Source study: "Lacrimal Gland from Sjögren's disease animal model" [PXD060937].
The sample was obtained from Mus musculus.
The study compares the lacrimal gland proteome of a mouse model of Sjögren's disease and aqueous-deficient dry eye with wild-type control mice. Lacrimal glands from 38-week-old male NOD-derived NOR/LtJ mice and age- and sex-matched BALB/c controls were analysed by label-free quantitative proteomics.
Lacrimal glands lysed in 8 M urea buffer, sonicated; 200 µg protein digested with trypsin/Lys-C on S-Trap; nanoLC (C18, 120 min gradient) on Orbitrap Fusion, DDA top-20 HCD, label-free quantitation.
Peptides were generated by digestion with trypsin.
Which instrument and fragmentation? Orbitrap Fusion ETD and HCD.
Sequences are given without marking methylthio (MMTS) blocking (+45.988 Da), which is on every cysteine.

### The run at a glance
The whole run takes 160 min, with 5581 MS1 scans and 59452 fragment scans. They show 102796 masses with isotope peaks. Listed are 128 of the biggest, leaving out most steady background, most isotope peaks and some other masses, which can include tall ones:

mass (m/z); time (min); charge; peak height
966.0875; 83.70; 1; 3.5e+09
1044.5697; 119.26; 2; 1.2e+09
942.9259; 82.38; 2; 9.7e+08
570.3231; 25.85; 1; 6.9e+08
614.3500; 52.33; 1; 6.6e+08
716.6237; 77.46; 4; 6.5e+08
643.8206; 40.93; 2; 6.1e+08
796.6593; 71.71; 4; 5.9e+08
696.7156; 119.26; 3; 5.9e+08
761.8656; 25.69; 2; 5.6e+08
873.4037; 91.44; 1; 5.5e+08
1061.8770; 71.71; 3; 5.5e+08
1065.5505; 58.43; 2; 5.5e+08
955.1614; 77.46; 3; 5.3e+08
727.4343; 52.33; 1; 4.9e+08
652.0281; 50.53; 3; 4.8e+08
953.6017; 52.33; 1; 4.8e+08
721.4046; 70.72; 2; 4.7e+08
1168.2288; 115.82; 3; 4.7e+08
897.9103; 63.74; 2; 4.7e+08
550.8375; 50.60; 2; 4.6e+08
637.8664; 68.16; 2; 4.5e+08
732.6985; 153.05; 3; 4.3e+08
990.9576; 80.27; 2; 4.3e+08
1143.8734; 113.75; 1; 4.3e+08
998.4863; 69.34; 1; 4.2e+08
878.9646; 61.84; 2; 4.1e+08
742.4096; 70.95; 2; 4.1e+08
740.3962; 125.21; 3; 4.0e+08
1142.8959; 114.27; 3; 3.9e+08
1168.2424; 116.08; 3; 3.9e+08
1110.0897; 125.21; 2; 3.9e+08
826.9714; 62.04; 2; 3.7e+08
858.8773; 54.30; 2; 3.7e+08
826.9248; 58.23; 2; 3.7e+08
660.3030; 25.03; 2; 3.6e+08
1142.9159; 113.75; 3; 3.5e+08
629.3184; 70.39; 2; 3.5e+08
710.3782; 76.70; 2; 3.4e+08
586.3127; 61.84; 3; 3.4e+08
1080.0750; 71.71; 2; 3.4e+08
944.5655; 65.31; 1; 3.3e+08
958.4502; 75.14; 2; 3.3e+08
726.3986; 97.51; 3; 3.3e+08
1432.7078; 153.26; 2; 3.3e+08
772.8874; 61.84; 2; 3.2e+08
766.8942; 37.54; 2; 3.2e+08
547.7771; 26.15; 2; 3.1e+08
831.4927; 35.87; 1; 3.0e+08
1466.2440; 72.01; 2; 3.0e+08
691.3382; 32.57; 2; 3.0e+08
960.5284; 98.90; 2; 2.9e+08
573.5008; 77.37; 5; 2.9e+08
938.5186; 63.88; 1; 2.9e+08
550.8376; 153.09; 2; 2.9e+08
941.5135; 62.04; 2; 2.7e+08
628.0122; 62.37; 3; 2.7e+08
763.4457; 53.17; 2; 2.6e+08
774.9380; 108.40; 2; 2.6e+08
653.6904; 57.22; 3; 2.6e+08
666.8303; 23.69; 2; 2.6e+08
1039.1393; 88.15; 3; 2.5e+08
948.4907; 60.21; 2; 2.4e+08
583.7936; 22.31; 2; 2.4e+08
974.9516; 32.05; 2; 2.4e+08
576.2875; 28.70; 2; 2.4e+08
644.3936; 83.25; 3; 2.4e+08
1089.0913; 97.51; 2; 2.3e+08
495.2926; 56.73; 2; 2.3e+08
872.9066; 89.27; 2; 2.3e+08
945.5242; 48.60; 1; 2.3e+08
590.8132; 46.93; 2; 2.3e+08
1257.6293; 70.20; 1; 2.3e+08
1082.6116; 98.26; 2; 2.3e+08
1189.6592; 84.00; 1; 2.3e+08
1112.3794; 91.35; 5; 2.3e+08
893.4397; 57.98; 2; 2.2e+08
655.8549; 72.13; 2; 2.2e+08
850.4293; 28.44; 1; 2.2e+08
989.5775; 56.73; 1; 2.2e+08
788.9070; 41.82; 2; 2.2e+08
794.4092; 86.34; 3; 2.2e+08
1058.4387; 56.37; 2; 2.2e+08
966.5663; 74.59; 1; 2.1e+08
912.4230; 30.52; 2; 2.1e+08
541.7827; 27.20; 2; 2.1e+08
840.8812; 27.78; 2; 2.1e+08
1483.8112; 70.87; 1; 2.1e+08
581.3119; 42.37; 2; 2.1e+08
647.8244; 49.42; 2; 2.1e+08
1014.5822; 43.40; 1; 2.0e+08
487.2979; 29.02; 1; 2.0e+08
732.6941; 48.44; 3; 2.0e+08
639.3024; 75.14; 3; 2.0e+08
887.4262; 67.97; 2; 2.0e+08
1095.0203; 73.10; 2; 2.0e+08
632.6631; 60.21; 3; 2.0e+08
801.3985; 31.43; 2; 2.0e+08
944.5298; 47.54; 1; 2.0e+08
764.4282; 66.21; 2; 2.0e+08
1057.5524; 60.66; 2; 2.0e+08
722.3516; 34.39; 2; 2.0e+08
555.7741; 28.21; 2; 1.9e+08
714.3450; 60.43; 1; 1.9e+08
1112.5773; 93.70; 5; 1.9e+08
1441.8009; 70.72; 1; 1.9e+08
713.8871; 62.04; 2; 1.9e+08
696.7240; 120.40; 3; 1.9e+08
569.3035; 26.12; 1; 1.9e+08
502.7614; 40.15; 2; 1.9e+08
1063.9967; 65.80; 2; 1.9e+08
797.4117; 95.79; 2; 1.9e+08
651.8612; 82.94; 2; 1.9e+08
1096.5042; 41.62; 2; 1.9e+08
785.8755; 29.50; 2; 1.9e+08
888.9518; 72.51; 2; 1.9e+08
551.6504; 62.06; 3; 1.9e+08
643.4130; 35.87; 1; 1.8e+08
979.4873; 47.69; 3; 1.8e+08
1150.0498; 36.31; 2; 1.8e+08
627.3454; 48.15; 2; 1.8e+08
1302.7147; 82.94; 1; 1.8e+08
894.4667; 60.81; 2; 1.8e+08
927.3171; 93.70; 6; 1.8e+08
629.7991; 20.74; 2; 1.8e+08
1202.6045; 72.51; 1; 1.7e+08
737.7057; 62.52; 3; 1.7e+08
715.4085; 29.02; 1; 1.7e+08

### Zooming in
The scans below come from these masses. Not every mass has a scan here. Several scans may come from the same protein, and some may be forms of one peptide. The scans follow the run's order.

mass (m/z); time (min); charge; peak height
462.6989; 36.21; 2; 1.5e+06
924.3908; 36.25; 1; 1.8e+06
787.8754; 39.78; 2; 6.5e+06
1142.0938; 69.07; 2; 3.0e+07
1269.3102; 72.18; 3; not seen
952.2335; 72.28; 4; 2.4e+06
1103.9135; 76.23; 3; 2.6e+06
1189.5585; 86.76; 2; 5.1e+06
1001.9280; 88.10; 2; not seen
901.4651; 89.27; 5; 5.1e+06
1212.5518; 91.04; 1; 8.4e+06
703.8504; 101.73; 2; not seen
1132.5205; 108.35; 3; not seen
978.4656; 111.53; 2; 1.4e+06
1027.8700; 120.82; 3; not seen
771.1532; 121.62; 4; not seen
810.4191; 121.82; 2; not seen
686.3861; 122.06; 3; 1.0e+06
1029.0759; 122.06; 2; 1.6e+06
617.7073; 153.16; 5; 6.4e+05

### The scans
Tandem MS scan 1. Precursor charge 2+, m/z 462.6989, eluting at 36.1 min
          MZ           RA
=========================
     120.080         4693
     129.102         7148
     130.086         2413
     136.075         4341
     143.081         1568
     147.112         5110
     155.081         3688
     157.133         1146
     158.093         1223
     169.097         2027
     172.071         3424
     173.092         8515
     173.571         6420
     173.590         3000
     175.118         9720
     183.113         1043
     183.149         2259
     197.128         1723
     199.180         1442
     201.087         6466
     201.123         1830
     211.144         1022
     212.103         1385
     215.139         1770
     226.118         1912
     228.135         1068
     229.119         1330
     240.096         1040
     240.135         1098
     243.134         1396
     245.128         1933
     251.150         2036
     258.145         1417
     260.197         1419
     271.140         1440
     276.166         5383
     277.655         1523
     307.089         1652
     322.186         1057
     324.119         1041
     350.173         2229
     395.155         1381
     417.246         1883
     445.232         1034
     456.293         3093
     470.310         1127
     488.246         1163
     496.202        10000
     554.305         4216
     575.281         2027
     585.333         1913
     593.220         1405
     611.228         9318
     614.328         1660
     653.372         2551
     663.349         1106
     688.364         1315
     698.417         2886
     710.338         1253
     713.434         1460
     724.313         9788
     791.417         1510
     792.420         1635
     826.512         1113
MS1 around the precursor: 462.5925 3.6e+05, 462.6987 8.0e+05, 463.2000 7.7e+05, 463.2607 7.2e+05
Peak identities: y1 (175.118) | y2 (324.119) | y3 (395.155) | y4 (496.202) | y5 (611.228) | y6 (724.313) | b2 (201.087) | y1-NH3 (158.093) | y2-NH3 (307.089) | y5-H2O (593.220) | a2 (173.092)
Proposed peptides:
1. AELDTACR | high
Source protein: Ig-like domain-containing protein (H2-Ab1, Q3TBE1)

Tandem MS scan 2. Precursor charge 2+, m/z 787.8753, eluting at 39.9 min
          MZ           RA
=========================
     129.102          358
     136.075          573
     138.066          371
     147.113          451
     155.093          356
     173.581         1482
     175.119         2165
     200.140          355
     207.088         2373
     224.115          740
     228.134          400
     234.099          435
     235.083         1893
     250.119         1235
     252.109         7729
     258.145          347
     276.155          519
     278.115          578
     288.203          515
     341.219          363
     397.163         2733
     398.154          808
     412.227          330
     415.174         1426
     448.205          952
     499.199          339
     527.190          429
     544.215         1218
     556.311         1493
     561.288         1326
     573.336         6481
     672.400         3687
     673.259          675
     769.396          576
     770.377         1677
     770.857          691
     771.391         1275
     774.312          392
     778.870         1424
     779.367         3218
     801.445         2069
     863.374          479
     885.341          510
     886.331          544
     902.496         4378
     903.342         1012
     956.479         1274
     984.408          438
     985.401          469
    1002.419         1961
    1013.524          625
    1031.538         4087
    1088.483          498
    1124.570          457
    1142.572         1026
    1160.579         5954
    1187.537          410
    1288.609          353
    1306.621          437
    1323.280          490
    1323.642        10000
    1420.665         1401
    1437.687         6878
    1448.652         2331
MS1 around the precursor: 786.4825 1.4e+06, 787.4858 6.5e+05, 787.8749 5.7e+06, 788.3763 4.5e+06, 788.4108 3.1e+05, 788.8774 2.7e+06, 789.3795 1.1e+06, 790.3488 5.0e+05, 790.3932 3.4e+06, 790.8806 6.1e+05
Peak identities: y1 (175.119) | y2 (288.203) | y5 (573.336) | y6 (672.400) | y7 (801.445) | y8 (902.496) | y9 (1031.538) | y10 (1160.579) | y11 (1323.642) | y12 (1437.687) | b2 (252.109) | b3 (415.174) | b4 (544.215) | b5 (673.259) | b6 (774.312) | b7 (903.342) | b8 (1002.419) | y5-NH3 (556.311) | y9-H2O (1013.524) | y10-H2O (1142.572) | y11-NH3 (1306.621) | y12-NH3 (1420.665) | b2-H2O (234.099) | b2-NH3 (235.083) | b3-H2O (397.163) | b4-NH3 (527.190) | b7-H2O (885.341) | b7-NH3 (886.331) | b8-H2O (984.408) | a2 (224.115) | prec-H2O++ (778.870) | prec-NH3++ (779.367) | NY-CO internal (250.119) | NY internal (278.115) | Imm-Y (136.075)
Proposed peptides:
1. HNYEETEVPTSLR | high
Source protein: Ig-like domain-containing protein (H2-Ab1, Q3TBE1)

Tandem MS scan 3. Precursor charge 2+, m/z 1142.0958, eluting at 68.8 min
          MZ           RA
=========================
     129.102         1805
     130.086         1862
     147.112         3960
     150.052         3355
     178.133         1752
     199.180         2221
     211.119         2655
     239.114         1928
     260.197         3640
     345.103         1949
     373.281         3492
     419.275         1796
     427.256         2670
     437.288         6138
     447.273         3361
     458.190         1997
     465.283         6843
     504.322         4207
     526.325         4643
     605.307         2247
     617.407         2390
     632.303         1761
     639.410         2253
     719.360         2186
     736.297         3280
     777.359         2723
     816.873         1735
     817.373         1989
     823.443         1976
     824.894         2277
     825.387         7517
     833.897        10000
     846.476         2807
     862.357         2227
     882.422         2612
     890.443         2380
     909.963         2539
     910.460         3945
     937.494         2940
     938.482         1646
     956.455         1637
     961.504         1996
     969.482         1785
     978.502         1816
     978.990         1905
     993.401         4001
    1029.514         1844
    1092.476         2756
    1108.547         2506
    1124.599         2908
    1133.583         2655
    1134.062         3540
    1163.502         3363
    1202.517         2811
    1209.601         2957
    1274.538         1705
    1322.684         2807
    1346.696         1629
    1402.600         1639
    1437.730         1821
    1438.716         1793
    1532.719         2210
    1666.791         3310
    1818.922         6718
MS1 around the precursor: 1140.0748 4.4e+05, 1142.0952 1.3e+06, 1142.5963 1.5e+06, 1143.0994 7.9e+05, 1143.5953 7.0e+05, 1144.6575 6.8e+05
Peak identities: y1 (147.112) | y2 (260.197) | y3 (373.281) | y4 (504.322) | y5 (617.407) | y7 (846.476) | y8 (961.504) | y12 (1346.696) | y16 (1818.922) | y16++ (909.963) | y17++ (978.502) | b4 (465.283) | b7 (823.443) | b8 (937.494) | b10 (1108.547) | b11 (1209.601) | b11++ (605.307) | b12 (1322.684) | b13 (1437.730) | b13++ (719.360) | b15 (1666.791) | b15++ (833.897) | b16++ (890.443) | y1-H2O (129.102) | y1-NH3 (130.086) | y17-H2O++ (969.482) | b4-H2O (447.273) | b15-H2O++ (824.894) | b15-NH3++ (825.387) | a2 (199.180) | a4 (437.288) | prec-NH3++ (1133.583) | TH-CO internal (211.119) | TH internal (239.114) | DND internal (345.103) | LDND internal (458.190) | y16++ 13C (910.460)
Proposed peptides:
1. IITHPNFNGNTLDNDIMLIK | high
Source protein: Trypsin (P00761, Sus scrofa), a common contaminant

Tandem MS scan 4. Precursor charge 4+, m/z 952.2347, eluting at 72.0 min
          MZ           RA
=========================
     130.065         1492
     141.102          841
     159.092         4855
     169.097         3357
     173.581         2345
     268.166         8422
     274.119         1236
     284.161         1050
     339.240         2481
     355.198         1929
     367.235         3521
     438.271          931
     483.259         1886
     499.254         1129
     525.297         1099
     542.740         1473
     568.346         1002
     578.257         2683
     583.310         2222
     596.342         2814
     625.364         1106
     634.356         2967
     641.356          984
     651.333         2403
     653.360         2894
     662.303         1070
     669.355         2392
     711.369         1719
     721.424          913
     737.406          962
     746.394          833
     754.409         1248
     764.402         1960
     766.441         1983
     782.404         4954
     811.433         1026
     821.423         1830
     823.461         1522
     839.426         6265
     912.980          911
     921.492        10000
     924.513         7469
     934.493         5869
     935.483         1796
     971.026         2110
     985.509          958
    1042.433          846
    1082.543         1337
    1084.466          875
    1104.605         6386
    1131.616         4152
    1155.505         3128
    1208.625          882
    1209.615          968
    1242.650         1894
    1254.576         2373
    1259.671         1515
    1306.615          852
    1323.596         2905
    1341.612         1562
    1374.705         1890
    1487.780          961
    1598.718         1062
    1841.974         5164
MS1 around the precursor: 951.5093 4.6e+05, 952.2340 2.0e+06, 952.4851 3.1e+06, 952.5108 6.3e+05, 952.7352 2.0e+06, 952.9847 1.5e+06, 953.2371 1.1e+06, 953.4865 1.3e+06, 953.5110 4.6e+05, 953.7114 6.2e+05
Peak identities: y5 (634.356) | y10 (1131.616) | y11 (1259.671) | y12 (1374.705) | y13 (1487.780) | y17 (1841.974) | y17++ (921.492) | y18++ (971.026) | y21++ (1104.605) | b7 (764.402) | b8 (821.423) | b10 (1084.466) | b10++ (542.740) | b11 (1155.505) | b11++ (578.257) | b12 (1254.576) | b13 (1341.612) | b15 (1598.718) | y11-NH3 (1242.650) | y17-NH3++ (912.980) | b7-H2O (746.394) | b13-H2O (1323.596) | b13-H2O++ (662.303) | AP-CO internal (141.102) | AP internal (169.097) | PAV internal (268.166) | SW internal (274.119) | PGSL internal (355.198) | PAVV internal (367.235) | PGSLID internal (583.310) | Imm-W (159.092)
Proposed peptides:
1. INNAHTIGCNAVSWAPAVVPGSLIDQPSGQKPNYIK | fairly high
Source protein: Protein SEC13 homolog (Sec13, Q9D1M0)

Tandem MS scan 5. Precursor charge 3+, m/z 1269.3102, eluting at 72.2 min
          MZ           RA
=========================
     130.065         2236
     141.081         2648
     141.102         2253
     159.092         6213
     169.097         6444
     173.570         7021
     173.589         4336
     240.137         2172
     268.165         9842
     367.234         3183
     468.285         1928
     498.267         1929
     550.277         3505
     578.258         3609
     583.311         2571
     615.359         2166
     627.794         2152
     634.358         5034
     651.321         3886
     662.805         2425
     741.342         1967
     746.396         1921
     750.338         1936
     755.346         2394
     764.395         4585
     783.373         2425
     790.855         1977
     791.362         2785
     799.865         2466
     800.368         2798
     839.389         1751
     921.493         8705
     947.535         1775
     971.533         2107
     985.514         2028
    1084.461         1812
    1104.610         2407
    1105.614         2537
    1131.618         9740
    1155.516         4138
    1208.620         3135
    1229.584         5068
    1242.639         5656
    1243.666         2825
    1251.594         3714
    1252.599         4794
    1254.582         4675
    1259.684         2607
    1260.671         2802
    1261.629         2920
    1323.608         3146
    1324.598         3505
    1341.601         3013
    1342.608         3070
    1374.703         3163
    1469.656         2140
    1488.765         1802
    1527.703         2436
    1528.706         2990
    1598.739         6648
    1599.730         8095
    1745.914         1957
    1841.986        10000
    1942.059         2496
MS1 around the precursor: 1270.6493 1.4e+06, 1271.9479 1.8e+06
The same neutral mass as scan 4, in a different charge state and at about the same time. The peaks in common include scan 4's b15, y5, y10, y11, y12, y17, y17++ and y21++.
Peak identities: y5 (634.358) | y8 (947.535) | y10 (1131.618) | y11 (1259.684) | y12 (1374.703) | y17 (1841.986) | y17++ (921.493) | y21++ (1104.610) | b5 (550.277) | b6 (651.321) | b7 (764.395) | b10 (1084.461) | b11 (1155.516) | b11++ (578.258) | b12 (1254.582) | b12++ (627.794) | b13 (1341.601) | b14 (1527.703) | b15 (1598.739) | b15++ (799.865) | y11-NH3 (1242.639) | b7-H2O (746.396) | b13-H2O (1323.608) | b13-NH3 (1324.598) | b13-NH3++ (662.805) | b14-H2O++ (755.346) | b15-H2O++ (790.855) | b15-NH3++ (791.362) | b16-H2O++ (839.389) | AP-CO internal (141.102) | AP internal (169.097) | APA internal (240.137) | PAV internal (268.165) | PAVV internal (367.234) | PGSLI internal (468.285) | PSGQK internal (498.267) | PGSLID internal (583.311) | Imm-W (159.092) | b15++ 13C (800.368) | b13 13C (1342.608) | b14 13C (1528.706) | b15 13C (1599.730)
Proposed peptides:
1. INNAHTIGCNAVSWAPAVVPGSLIDQPSGQKPNYIK | fairly high
Source protein: Protein SEC13 homolog (Sec13, Q9D1M0)

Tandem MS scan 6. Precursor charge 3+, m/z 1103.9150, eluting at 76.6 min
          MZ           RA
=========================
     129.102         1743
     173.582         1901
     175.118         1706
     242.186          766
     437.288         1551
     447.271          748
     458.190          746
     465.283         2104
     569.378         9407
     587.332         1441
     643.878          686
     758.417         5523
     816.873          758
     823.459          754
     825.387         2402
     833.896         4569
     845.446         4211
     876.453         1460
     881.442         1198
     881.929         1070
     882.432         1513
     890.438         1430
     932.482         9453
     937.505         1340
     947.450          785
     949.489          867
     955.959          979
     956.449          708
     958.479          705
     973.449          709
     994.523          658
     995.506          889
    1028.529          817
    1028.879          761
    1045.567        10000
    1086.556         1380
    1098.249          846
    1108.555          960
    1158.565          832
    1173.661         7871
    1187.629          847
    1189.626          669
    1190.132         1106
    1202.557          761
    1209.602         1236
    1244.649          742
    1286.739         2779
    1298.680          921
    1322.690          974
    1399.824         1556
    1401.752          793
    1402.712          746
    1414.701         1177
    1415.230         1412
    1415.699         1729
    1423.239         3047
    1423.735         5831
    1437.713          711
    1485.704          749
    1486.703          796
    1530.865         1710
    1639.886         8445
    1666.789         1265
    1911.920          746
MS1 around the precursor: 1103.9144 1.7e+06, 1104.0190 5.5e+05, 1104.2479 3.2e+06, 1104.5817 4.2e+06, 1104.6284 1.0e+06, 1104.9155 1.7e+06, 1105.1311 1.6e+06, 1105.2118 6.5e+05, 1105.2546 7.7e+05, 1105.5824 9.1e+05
Compared with scan 3, the neutral mass is about 1026.55 Da heavier. Shared peaks include that scan's b8, b10, b11, b12, b13, b15, b15++ and b16++. Shifted by that mass, divided by the ion's charge: scan 3's y1 to 1173.661 (y11 here), y2 to 1286.739 (y12 here), y3 to 1399.824 (y13 here), y4 to 1530.865 (y14 here), y16++ to 1423.239 (y26++ here).
Peak identities: y1 (175.118) | y7 (758.417) | y8 (845.446) | y9 (932.482) | y10 (1045.567) | y11 (1173.661) | y11++ (587.332) | y12 (1286.739) | y12++ (643.878) | y13 (1399.824) | y14 (1530.865) | y26++ (1423.239) | b4 (465.283) | b7 (823.459) | b8 (937.505) | b9 (994.523) | b10 (1108.555) | b11 (1209.602) | b12 (1322.690) | b13 (1437.713) | b15 (1666.789) | b15++ (833.896) | b16++ (890.438) | b17++ (955.959) | b21++ (1189.626) | y10-NH3 (1028.529) | y26-NH3++ (1414.701) | b4-H2O (447.271) | b15-NH3++ (825.387) | b16-H2O++ (881.442) | b16-NH3++ (881.929) | b17-NH3++ (947.450) | b26-NH3++ (1402.712) | a4 (437.288) | prec-NH3+++ (1098.249) | IK internal (242.186) | LDND internal (458.190) | b16-NH3++ 13C (882.432) | b21++ 13C (1190.132) | y26++ 13C (1423.735)
Proposed peptides:
1. IITHPNFNGNTLDNDIMLIKLSSPATLNSR | high
Source protein: Trypsin (P00761, Sus scrofa), a common contaminant

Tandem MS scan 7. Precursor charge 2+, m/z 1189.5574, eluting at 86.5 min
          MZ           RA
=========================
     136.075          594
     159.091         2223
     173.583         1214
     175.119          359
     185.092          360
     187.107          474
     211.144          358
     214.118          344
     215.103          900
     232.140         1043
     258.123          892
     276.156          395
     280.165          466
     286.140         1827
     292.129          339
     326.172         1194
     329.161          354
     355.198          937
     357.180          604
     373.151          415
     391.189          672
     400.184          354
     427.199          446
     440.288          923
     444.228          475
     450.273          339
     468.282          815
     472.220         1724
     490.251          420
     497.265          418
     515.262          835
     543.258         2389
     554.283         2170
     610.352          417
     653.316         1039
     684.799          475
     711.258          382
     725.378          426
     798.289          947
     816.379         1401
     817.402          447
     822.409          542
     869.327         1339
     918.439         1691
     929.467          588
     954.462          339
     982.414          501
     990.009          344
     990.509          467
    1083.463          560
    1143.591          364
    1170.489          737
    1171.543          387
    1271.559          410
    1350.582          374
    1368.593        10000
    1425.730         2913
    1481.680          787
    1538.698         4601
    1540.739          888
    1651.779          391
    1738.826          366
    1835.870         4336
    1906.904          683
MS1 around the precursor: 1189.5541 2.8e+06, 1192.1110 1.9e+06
Peak identities: y1 (175.119) | y2 (232.140) | y6 (711.258) | y7 (798.289) | y8 (869.327) | y9 (982.414) | y10 (1083.463) | y11 (1170.489) | y13 (1368.593) | y13++ (684.799) | y14 (1481.680) | y15 (1538.698) | y16 (1651.779) | y17 (1738.826) | y18 (1835.870) | y18++ (918.439) | y19 (1906.904) | b2 (215.103) | b3 (286.140) | b4 (472.220) | b5 (543.258) | y3-H2O (329.161) | y13-H2O (1350.582) | b8-H2O (822.409) | a2 (187.107) | a4 (444.228) | a5 (515.262) | PS internal (185.092) | LP internal (211.144) | AW internal (258.123) | PSIG internal (355.198) | PSIGL internal (468.282) | Imm-W (159.091)
Proposed peptides:
1. DVAWAPSIGLPTSTIASCSQDGR | high
Source protein: Protein SEC13 homolog (Sec13, Q9D1M0)

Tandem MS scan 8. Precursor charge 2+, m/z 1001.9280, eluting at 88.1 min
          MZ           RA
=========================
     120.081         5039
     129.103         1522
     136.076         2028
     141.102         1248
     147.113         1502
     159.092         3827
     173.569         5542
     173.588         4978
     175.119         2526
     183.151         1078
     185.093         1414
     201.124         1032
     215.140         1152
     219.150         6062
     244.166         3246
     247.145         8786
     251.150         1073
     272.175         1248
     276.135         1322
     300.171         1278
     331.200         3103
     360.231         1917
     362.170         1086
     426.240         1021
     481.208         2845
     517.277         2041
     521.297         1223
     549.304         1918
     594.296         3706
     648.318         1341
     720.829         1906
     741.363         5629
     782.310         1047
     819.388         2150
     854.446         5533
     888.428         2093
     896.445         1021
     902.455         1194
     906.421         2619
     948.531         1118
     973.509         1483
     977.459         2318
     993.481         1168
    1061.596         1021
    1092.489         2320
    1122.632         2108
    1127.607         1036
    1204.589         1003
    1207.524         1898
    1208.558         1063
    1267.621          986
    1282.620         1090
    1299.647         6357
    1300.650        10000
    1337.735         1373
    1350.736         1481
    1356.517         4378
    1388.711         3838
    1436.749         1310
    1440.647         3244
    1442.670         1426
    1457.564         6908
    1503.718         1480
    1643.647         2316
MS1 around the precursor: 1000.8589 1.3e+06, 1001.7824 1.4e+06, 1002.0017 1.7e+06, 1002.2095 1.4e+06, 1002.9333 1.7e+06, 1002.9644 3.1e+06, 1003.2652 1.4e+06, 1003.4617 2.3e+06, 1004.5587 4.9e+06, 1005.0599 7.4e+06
Peak identities: y1 (147.113) | y2 (244.166) | y3 (331.200) | y4 (517.277) | y5 (648.318) | y7 (819.388) | y8 (906.421) | y9 (977.459) | y10 (1092.489) | y11 (1207.524) | y12 (1356.517) | y13 (1457.564) | y14 (1643.647) | b2 (247.145) | b3 (360.231) | y1-H2O (129.103) | a2 (219.150) | Imm-F (120.081) | Imm-W (159.092)
Proposed peptides:
1. VFIWTCDDASGNMWSPK | high
Source protein: Protein SEC13 homolog (Sec13, Q9D1M0)

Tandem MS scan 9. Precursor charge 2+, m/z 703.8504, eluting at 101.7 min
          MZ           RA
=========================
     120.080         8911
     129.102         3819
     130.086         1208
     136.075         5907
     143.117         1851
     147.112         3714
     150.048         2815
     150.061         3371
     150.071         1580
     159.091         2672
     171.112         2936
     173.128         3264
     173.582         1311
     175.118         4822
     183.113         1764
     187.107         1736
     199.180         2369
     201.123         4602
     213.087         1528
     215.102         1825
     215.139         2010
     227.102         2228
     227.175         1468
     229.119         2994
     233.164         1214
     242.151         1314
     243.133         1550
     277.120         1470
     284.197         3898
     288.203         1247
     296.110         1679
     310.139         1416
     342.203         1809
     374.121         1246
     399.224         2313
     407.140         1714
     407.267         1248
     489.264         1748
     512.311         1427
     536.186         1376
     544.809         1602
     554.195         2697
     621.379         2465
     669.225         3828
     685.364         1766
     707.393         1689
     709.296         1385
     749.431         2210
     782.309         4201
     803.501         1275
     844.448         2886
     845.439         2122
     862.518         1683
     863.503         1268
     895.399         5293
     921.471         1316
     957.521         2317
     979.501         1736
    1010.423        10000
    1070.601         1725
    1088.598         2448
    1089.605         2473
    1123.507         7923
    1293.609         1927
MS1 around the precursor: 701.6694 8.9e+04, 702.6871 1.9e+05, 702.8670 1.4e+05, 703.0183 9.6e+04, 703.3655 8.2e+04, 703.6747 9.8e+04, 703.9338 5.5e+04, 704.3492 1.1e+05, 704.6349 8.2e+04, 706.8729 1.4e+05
Peak identities: y1 (147.112) | y2 (296.110) | y4 (554.195) | y5 (669.225) | y6 (782.309) | y7 (895.399) | y8 (1010.423) | y9 (1123.507) | y11 (1293.609) | b2 (171.112) | b3 (284.197) | b5 (512.311) | y1-H2O (129.102) | y1-NH3 (130.086) | y3-H2O (407.140) | y4-H2O (536.186) | a2 (143.117) | ILD internal (342.203) | DEE internal (374.121) | GILD internal (399.224)
Proposed peptides:
1. LGILDLLDEECK | high
Source protein: Unconventional myosin-Va (Myo5a, Q99104) (or a close relative)

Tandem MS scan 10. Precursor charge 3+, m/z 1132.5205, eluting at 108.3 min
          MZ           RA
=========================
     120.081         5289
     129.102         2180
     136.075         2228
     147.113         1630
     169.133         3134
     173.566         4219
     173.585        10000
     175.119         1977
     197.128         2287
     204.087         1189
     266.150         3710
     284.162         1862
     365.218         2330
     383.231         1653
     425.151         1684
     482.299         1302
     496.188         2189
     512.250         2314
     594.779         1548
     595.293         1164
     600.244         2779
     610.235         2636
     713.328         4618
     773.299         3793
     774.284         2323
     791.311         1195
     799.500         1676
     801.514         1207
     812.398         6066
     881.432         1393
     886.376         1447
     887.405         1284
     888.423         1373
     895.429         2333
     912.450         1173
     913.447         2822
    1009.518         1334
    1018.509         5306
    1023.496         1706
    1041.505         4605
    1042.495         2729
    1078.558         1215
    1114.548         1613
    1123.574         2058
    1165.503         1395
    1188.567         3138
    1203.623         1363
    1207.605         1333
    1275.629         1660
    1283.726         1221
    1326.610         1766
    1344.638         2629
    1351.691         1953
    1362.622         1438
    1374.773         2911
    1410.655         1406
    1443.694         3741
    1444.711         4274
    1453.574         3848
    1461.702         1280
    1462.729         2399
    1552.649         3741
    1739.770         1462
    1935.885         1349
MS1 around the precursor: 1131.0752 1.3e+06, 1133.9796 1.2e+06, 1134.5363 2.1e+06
Peak identities: y1 (147.113) | y3 (425.151) | y4 (496.188) | y5 (610.235) | y6 (773.299) | y7 (886.376) | y12 (1453.574) | y13 (1552.649) | b5 (600.244) | b6 (713.328) | b7 (812.398) | b8 (913.447) | b9 (1041.505) | b10 (1188.567) | b10++ (594.779) | b12 (1362.622) | b13 (1461.702) | y1-H2O (129.102) | b8-H2O (895.429) | b9-H2O (1023.496) | b9-H2O++ (512.250) | b12-H2O (1344.638) | b13-H2O (1443.694) | VP-CO internal (169.133) | VP internal (197.128) | SVP-H2O internal (266.150) | SVP internal (284.162) | SVPV internal (383.231) | PVSVV internal (482.299) | Imm-F (120.081) | Imm-Y (136.075)
Proposed peptides:
1. DAFEHIVTQFSSVPVSVVSDSYDIYNACEK | high
Source protein: Nicotinamide phosphoribosyltransferase (Nampt, Q99KQ4)

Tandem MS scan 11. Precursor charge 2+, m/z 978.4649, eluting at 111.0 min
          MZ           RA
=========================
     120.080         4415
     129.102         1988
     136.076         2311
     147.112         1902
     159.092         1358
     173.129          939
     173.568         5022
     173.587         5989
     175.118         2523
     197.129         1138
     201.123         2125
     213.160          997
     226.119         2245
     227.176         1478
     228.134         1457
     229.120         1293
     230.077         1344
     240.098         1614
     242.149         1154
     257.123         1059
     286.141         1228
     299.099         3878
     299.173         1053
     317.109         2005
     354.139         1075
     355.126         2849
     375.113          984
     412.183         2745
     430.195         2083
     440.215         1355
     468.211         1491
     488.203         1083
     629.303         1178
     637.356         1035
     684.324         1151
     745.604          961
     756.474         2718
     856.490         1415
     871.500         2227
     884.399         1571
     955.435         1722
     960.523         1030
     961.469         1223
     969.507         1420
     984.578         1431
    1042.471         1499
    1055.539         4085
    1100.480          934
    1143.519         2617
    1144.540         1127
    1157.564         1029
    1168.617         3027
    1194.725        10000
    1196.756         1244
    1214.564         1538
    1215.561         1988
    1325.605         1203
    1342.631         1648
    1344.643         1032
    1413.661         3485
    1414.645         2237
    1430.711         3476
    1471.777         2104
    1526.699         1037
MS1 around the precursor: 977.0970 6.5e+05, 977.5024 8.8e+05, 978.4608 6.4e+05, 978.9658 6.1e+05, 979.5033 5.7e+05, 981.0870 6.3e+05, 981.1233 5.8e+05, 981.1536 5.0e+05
Peak identities: y1 (147.112) | y6 (684.324) | y8 (884.399) | y9 (955.435) | y10 (1042.471) | y11 (1143.519) | y12 (1214.564) | y13 (1342.631) | y14 (1413.661) | b2 (230.077) | b3 (317.109) | b4 (430.195) | y1-H2O (129.102) | y13-NH3 (1325.605) | b3-H2O (299.099) | b4-H2O (412.183) | Imm-F (120.080) | y12 13C (1215.561)
Proposed peptides:
1. DNSIIAQATSAAEAFCAVK | high
Source protein: Interferon gamma inducible protein 47 (Ifi47, Q99M59)

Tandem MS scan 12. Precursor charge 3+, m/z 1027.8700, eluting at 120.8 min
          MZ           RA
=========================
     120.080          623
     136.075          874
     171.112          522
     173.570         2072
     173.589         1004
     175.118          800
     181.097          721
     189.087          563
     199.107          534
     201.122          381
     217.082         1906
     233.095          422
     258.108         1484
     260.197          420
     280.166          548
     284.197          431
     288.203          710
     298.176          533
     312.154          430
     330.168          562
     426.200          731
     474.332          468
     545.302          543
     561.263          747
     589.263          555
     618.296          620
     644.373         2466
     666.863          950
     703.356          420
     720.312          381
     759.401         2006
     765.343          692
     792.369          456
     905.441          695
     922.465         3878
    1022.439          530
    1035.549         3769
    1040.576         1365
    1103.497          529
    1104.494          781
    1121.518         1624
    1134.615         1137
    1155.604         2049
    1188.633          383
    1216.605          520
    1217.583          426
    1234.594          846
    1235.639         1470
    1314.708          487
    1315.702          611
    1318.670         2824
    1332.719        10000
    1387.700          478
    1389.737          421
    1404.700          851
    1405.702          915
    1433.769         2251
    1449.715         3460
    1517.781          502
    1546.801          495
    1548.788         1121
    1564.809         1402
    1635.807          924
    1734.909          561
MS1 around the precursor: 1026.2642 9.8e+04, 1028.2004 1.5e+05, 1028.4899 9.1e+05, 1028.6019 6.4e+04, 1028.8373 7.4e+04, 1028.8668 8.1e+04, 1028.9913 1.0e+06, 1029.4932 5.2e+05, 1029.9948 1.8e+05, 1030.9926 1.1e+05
Peak identities: y1 (175.118) | y2 (288.203) | y4 (545.302) | y5 (644.373) | y6 (759.401) | y7 (922.465) | y8 (1035.549) | y9 (1134.615) | y11 (1332.719) | y11++ (666.863) | y12 (1433.769) | y13 (1564.809) | y15 (1734.909) | b2 (217.082) | b3 (330.168) | b7 (765.343) | b9 (1022.439) | b10 (1121.518) | b11 (1234.594) | b13 (1404.700) | b14 (1517.781) | y7-NH3 (905.441) | y11-H2O (1314.708) | y11-NH3 (1315.702) | y13-H2O (1546.801) | b3-H2O (312.154) | b10-H2O (1103.497) | b10-NH3 (1104.494) | b11-NH3 (1217.583) | a2 (189.087) | LG internal (171.112) | TP-H2O internal (181.097) | TP internal (199.107) | LS internal (201.122) | MT internal (233.095) | PTV-H2O internal (280.166) | ILG internal (284.197) | PTV internal (298.176) | Imm-F (120.080) | Imm-Y (136.075) | b13 13C (1405.702)
Proposed peptides:
1. SELSSNFEQVILGLMTPTVLYDVQELR | high
Source protein: Annexin A4 (Anxa4, P97429)
Another precursor seems to contribute: AGEYSVMYDGFNTFTILK (2+, m/z 1028.49): b3 (258.108) | y2 (260.197) | y4 (474.332) | y9 (1040.576) | y10 (1155.604) | y11 (1318.670) | y12 (1449.715) | y14 (1635.807)

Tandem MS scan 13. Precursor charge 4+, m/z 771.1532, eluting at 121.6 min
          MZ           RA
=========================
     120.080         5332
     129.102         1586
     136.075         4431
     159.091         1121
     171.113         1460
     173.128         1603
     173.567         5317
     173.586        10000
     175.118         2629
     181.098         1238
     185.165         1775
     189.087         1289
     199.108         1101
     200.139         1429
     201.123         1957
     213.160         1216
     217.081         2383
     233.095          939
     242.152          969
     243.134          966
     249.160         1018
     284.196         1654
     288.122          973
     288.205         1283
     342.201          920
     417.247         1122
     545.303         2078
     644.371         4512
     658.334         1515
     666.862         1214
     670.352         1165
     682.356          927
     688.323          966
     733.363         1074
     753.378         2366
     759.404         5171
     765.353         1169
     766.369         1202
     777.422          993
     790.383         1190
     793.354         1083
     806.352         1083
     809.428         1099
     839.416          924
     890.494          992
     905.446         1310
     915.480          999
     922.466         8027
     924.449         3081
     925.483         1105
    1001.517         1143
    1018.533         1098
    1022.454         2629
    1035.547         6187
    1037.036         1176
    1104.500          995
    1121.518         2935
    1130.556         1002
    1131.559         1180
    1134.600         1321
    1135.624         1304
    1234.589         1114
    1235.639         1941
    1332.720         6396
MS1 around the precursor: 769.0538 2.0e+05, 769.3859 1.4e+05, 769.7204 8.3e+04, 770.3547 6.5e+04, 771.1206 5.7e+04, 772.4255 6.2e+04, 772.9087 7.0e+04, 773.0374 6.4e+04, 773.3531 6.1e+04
Same neutral mass as scan 12, in a different charge state. Recurring here: that scan's y4, y5, y6, y7, y8, y9, y11 and y11++.
Peak identities: y1 (175.118) | y2 (288.205) | y3 (417.247) | y4 (545.303) | y5 (644.371) | y6 (759.404) | y7 (922.466) | y8 (1035.547) | y9 (1134.600) | y10 (1235.639) | y11 (1332.720) | y11++ (666.862) | b2 (217.081) | b7 (765.353) | b9 (1022.454) | b10 (1121.518) | b11 (1234.589) | y7-NH3 (905.446) | y8-NH3 (1018.533) | y16-H2O++ (915.480) | b10-NH3 (1104.500) | a2 (189.087) | LG internal (171.113) | LS-CO internal (173.128) | TP-H2O internal (181.098) | VI-CO internal (185.165) | TP internal (199.108) | LS internal (201.123) | VI internal (213.160) | MT internal (233.095) | EL internal (243.134) | ILG internal (284.196) | Imm-F (120.080) | Imm-Y (136.075)
Proposed peptides:
1. SELSSNFEQVILGLMTPTVLYDVQELR | high
Source protein: Annexin A4 (Anxa4, P97429)

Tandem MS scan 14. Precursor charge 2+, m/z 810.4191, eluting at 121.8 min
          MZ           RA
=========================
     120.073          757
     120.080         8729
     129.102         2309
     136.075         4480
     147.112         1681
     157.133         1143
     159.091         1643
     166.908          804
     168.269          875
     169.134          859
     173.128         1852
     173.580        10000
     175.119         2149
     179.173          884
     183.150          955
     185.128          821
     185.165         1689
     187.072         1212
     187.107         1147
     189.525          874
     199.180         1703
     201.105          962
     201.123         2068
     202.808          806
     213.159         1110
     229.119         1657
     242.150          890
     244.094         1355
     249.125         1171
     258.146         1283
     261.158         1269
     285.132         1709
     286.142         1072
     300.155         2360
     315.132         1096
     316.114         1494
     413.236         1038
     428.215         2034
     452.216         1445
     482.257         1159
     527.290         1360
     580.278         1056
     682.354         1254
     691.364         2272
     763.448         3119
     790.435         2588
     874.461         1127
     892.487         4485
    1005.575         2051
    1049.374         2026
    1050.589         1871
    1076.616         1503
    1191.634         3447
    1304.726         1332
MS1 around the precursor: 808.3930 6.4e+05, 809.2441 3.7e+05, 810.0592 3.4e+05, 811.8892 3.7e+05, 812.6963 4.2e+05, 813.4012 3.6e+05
Peak identities: y1 (175.119) | y7 (763.448) | y8 (892.487) | y9 (1005.575) | y10 (1076.616) | y11 (1191.634) | y12 (1304.726) | b3 (316.114) | DAL internal (300.155) | Imm-F (120.080)
Proposed peptides:
1. EDALDALEGFLASLR | high
Source protein: Nesprin-2 (Syne2, Q6ZWQ0)

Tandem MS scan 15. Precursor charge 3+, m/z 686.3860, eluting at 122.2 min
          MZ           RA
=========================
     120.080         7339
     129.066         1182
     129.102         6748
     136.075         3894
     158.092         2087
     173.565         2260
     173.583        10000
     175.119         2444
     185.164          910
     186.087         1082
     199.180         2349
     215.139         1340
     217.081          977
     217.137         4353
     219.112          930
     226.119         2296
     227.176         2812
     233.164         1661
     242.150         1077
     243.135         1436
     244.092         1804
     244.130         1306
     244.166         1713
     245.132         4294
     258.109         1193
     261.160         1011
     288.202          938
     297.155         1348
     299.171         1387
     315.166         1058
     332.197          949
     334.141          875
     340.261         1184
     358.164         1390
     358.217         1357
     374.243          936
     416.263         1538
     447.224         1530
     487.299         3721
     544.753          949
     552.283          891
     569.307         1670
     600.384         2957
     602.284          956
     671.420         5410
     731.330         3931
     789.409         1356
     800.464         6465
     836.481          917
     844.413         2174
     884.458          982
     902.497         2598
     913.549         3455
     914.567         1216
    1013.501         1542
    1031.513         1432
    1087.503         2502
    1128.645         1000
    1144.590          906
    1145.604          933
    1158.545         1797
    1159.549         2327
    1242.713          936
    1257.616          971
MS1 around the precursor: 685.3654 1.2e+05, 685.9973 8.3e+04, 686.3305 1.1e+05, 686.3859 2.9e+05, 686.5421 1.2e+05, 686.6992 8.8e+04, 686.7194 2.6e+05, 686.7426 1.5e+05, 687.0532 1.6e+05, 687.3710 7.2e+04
Peak identities: y1 (175.119) | y2 (288.202) | y3 (416.263) | y4 (487.299) | y5 (600.384) | y6 (671.420) | y7 (800.464) | y8 (913.549) | y11 (1242.713) | b2 (186.087) | b3 (299.171) | b6 (569.307) | b10 (1031.513) | b11 (1144.590) | b6-NH3 (552.283) | b9-H2O (884.458) | b10-H2O (1013.501) | a2 (158.092) | ALG internal (242.150) | Imm-F (120.080)
Proposed peptides:
1. NALGNVFVSELLEALAQLR | high
Source protein: Enoyl-CoA hydratase domain-containing protein 2, mitochondrial (Echdc2, Q3TLP5)

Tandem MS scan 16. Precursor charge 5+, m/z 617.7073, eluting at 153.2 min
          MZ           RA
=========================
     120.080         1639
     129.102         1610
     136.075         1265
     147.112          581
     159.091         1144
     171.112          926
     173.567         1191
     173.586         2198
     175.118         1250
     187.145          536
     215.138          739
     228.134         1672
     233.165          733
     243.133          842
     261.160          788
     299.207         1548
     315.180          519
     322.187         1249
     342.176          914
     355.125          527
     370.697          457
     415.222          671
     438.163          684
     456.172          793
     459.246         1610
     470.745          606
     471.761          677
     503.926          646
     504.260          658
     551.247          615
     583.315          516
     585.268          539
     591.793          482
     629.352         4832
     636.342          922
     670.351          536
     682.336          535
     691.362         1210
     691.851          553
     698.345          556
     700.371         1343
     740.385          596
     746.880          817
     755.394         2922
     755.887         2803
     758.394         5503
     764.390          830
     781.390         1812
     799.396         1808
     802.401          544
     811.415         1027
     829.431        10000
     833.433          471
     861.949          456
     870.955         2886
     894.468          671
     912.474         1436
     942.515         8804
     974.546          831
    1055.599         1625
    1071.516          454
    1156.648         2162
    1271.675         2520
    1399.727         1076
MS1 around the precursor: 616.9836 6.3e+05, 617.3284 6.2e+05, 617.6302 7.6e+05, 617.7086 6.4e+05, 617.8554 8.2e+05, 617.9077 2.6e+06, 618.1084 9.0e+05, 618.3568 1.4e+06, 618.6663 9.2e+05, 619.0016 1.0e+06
Peak identities: y1 (175.118) | y6 (504.260) | b3 (342.176) | b7 (740.385) | b8 (811.415) | b13 (1399.727) | b13++ (700.371) | b15++ (802.401) | b13-H2O++ (691.362) | b13-NH3++ (691.851) | Imm-F (120.080)
Proposed peptides:
1. FPPMAVPAHKHVSGFSSSLRSSSGEAGGGSR | low
Source protein: ADAMTS-like protein 1 (Adamtsl1, Q8BLI0), if the peptide is right

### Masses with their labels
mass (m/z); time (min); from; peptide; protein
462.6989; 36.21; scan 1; AELDTACR; H2-Ab1
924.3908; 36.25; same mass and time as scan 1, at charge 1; AELDTACR; H2-Ab1
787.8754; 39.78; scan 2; HNYEETEVPTSLR; H2-Ab1
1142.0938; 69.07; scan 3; IITHPNFNGNTLDNDIMLIK; Trypsin (P00761) of Sus scrofa, a contaminant
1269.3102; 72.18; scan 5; INNAHTIGCNAVSWAPAVVPGSLIDQPSGQKPNYIK; Sec13
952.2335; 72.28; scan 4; INNAHTIGCNAVSWAPAVVPGSLIDQPSGQKPNYIK; Sec13
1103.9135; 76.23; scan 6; IITHPNFNGNTLDNDIMLIKLSSPATLNSR; Trypsin (P00761) of Sus scrofa, a contaminant
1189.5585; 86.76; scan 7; DVAWAPSIGLPTSTIASCSQDGR; Sec13
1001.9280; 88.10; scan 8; VFIWTCDDASGNMWSPK; Sec13
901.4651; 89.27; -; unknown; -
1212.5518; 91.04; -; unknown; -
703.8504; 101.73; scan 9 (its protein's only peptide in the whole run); LGILDLLDEECK; Myo5a (or a close relative) (rests on one peptide)
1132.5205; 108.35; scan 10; DAFEHIVTQFSSVPVSVVSDSYDIYNACEK; Nampt
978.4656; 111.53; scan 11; DNSIIAQATSAAEAFCAVK; Ifi47
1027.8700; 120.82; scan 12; SELSSNFEQVILGLMTPTVLYDVQELR; Anxa4
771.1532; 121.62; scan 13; SELSSNFEQVILGLMTPTVLYDVQELR; Anxa4
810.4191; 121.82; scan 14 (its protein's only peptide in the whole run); EDALDALEGFLASLR; Syne2 (rests on one peptide)
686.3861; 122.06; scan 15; NALGNVFVSELLEALAQLR; Echdc2
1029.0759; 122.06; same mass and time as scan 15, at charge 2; NALGNVFVSELLEALAQLR; Echdc2
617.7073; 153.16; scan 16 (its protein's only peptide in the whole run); FPPMAVPAHKHVSGFSSSLRSSSGEAGGGSR (uncertain); Adamtsl1, if the peptide is right (rests on one peptide)

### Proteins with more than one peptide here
- Scans 1 and 2: 2 peptides of Ig-like domain-containing protein (H2-Ab1, Q3TBE1). These scans cover residues 98-118 of its 263 residues.
- Scans 3 and 6: 2 peptides of Trypsin (P00761, Sus scrofa), a common contaminant. These scans cover residues 78-107 of its 231 residues.
- Scans 4, 5, 7 and 8: 3 peptides of Protein SEC13 homolog (Sec13, Q9D1M0). These scans cover residues 145-180 and 217-256 of its 322 residues.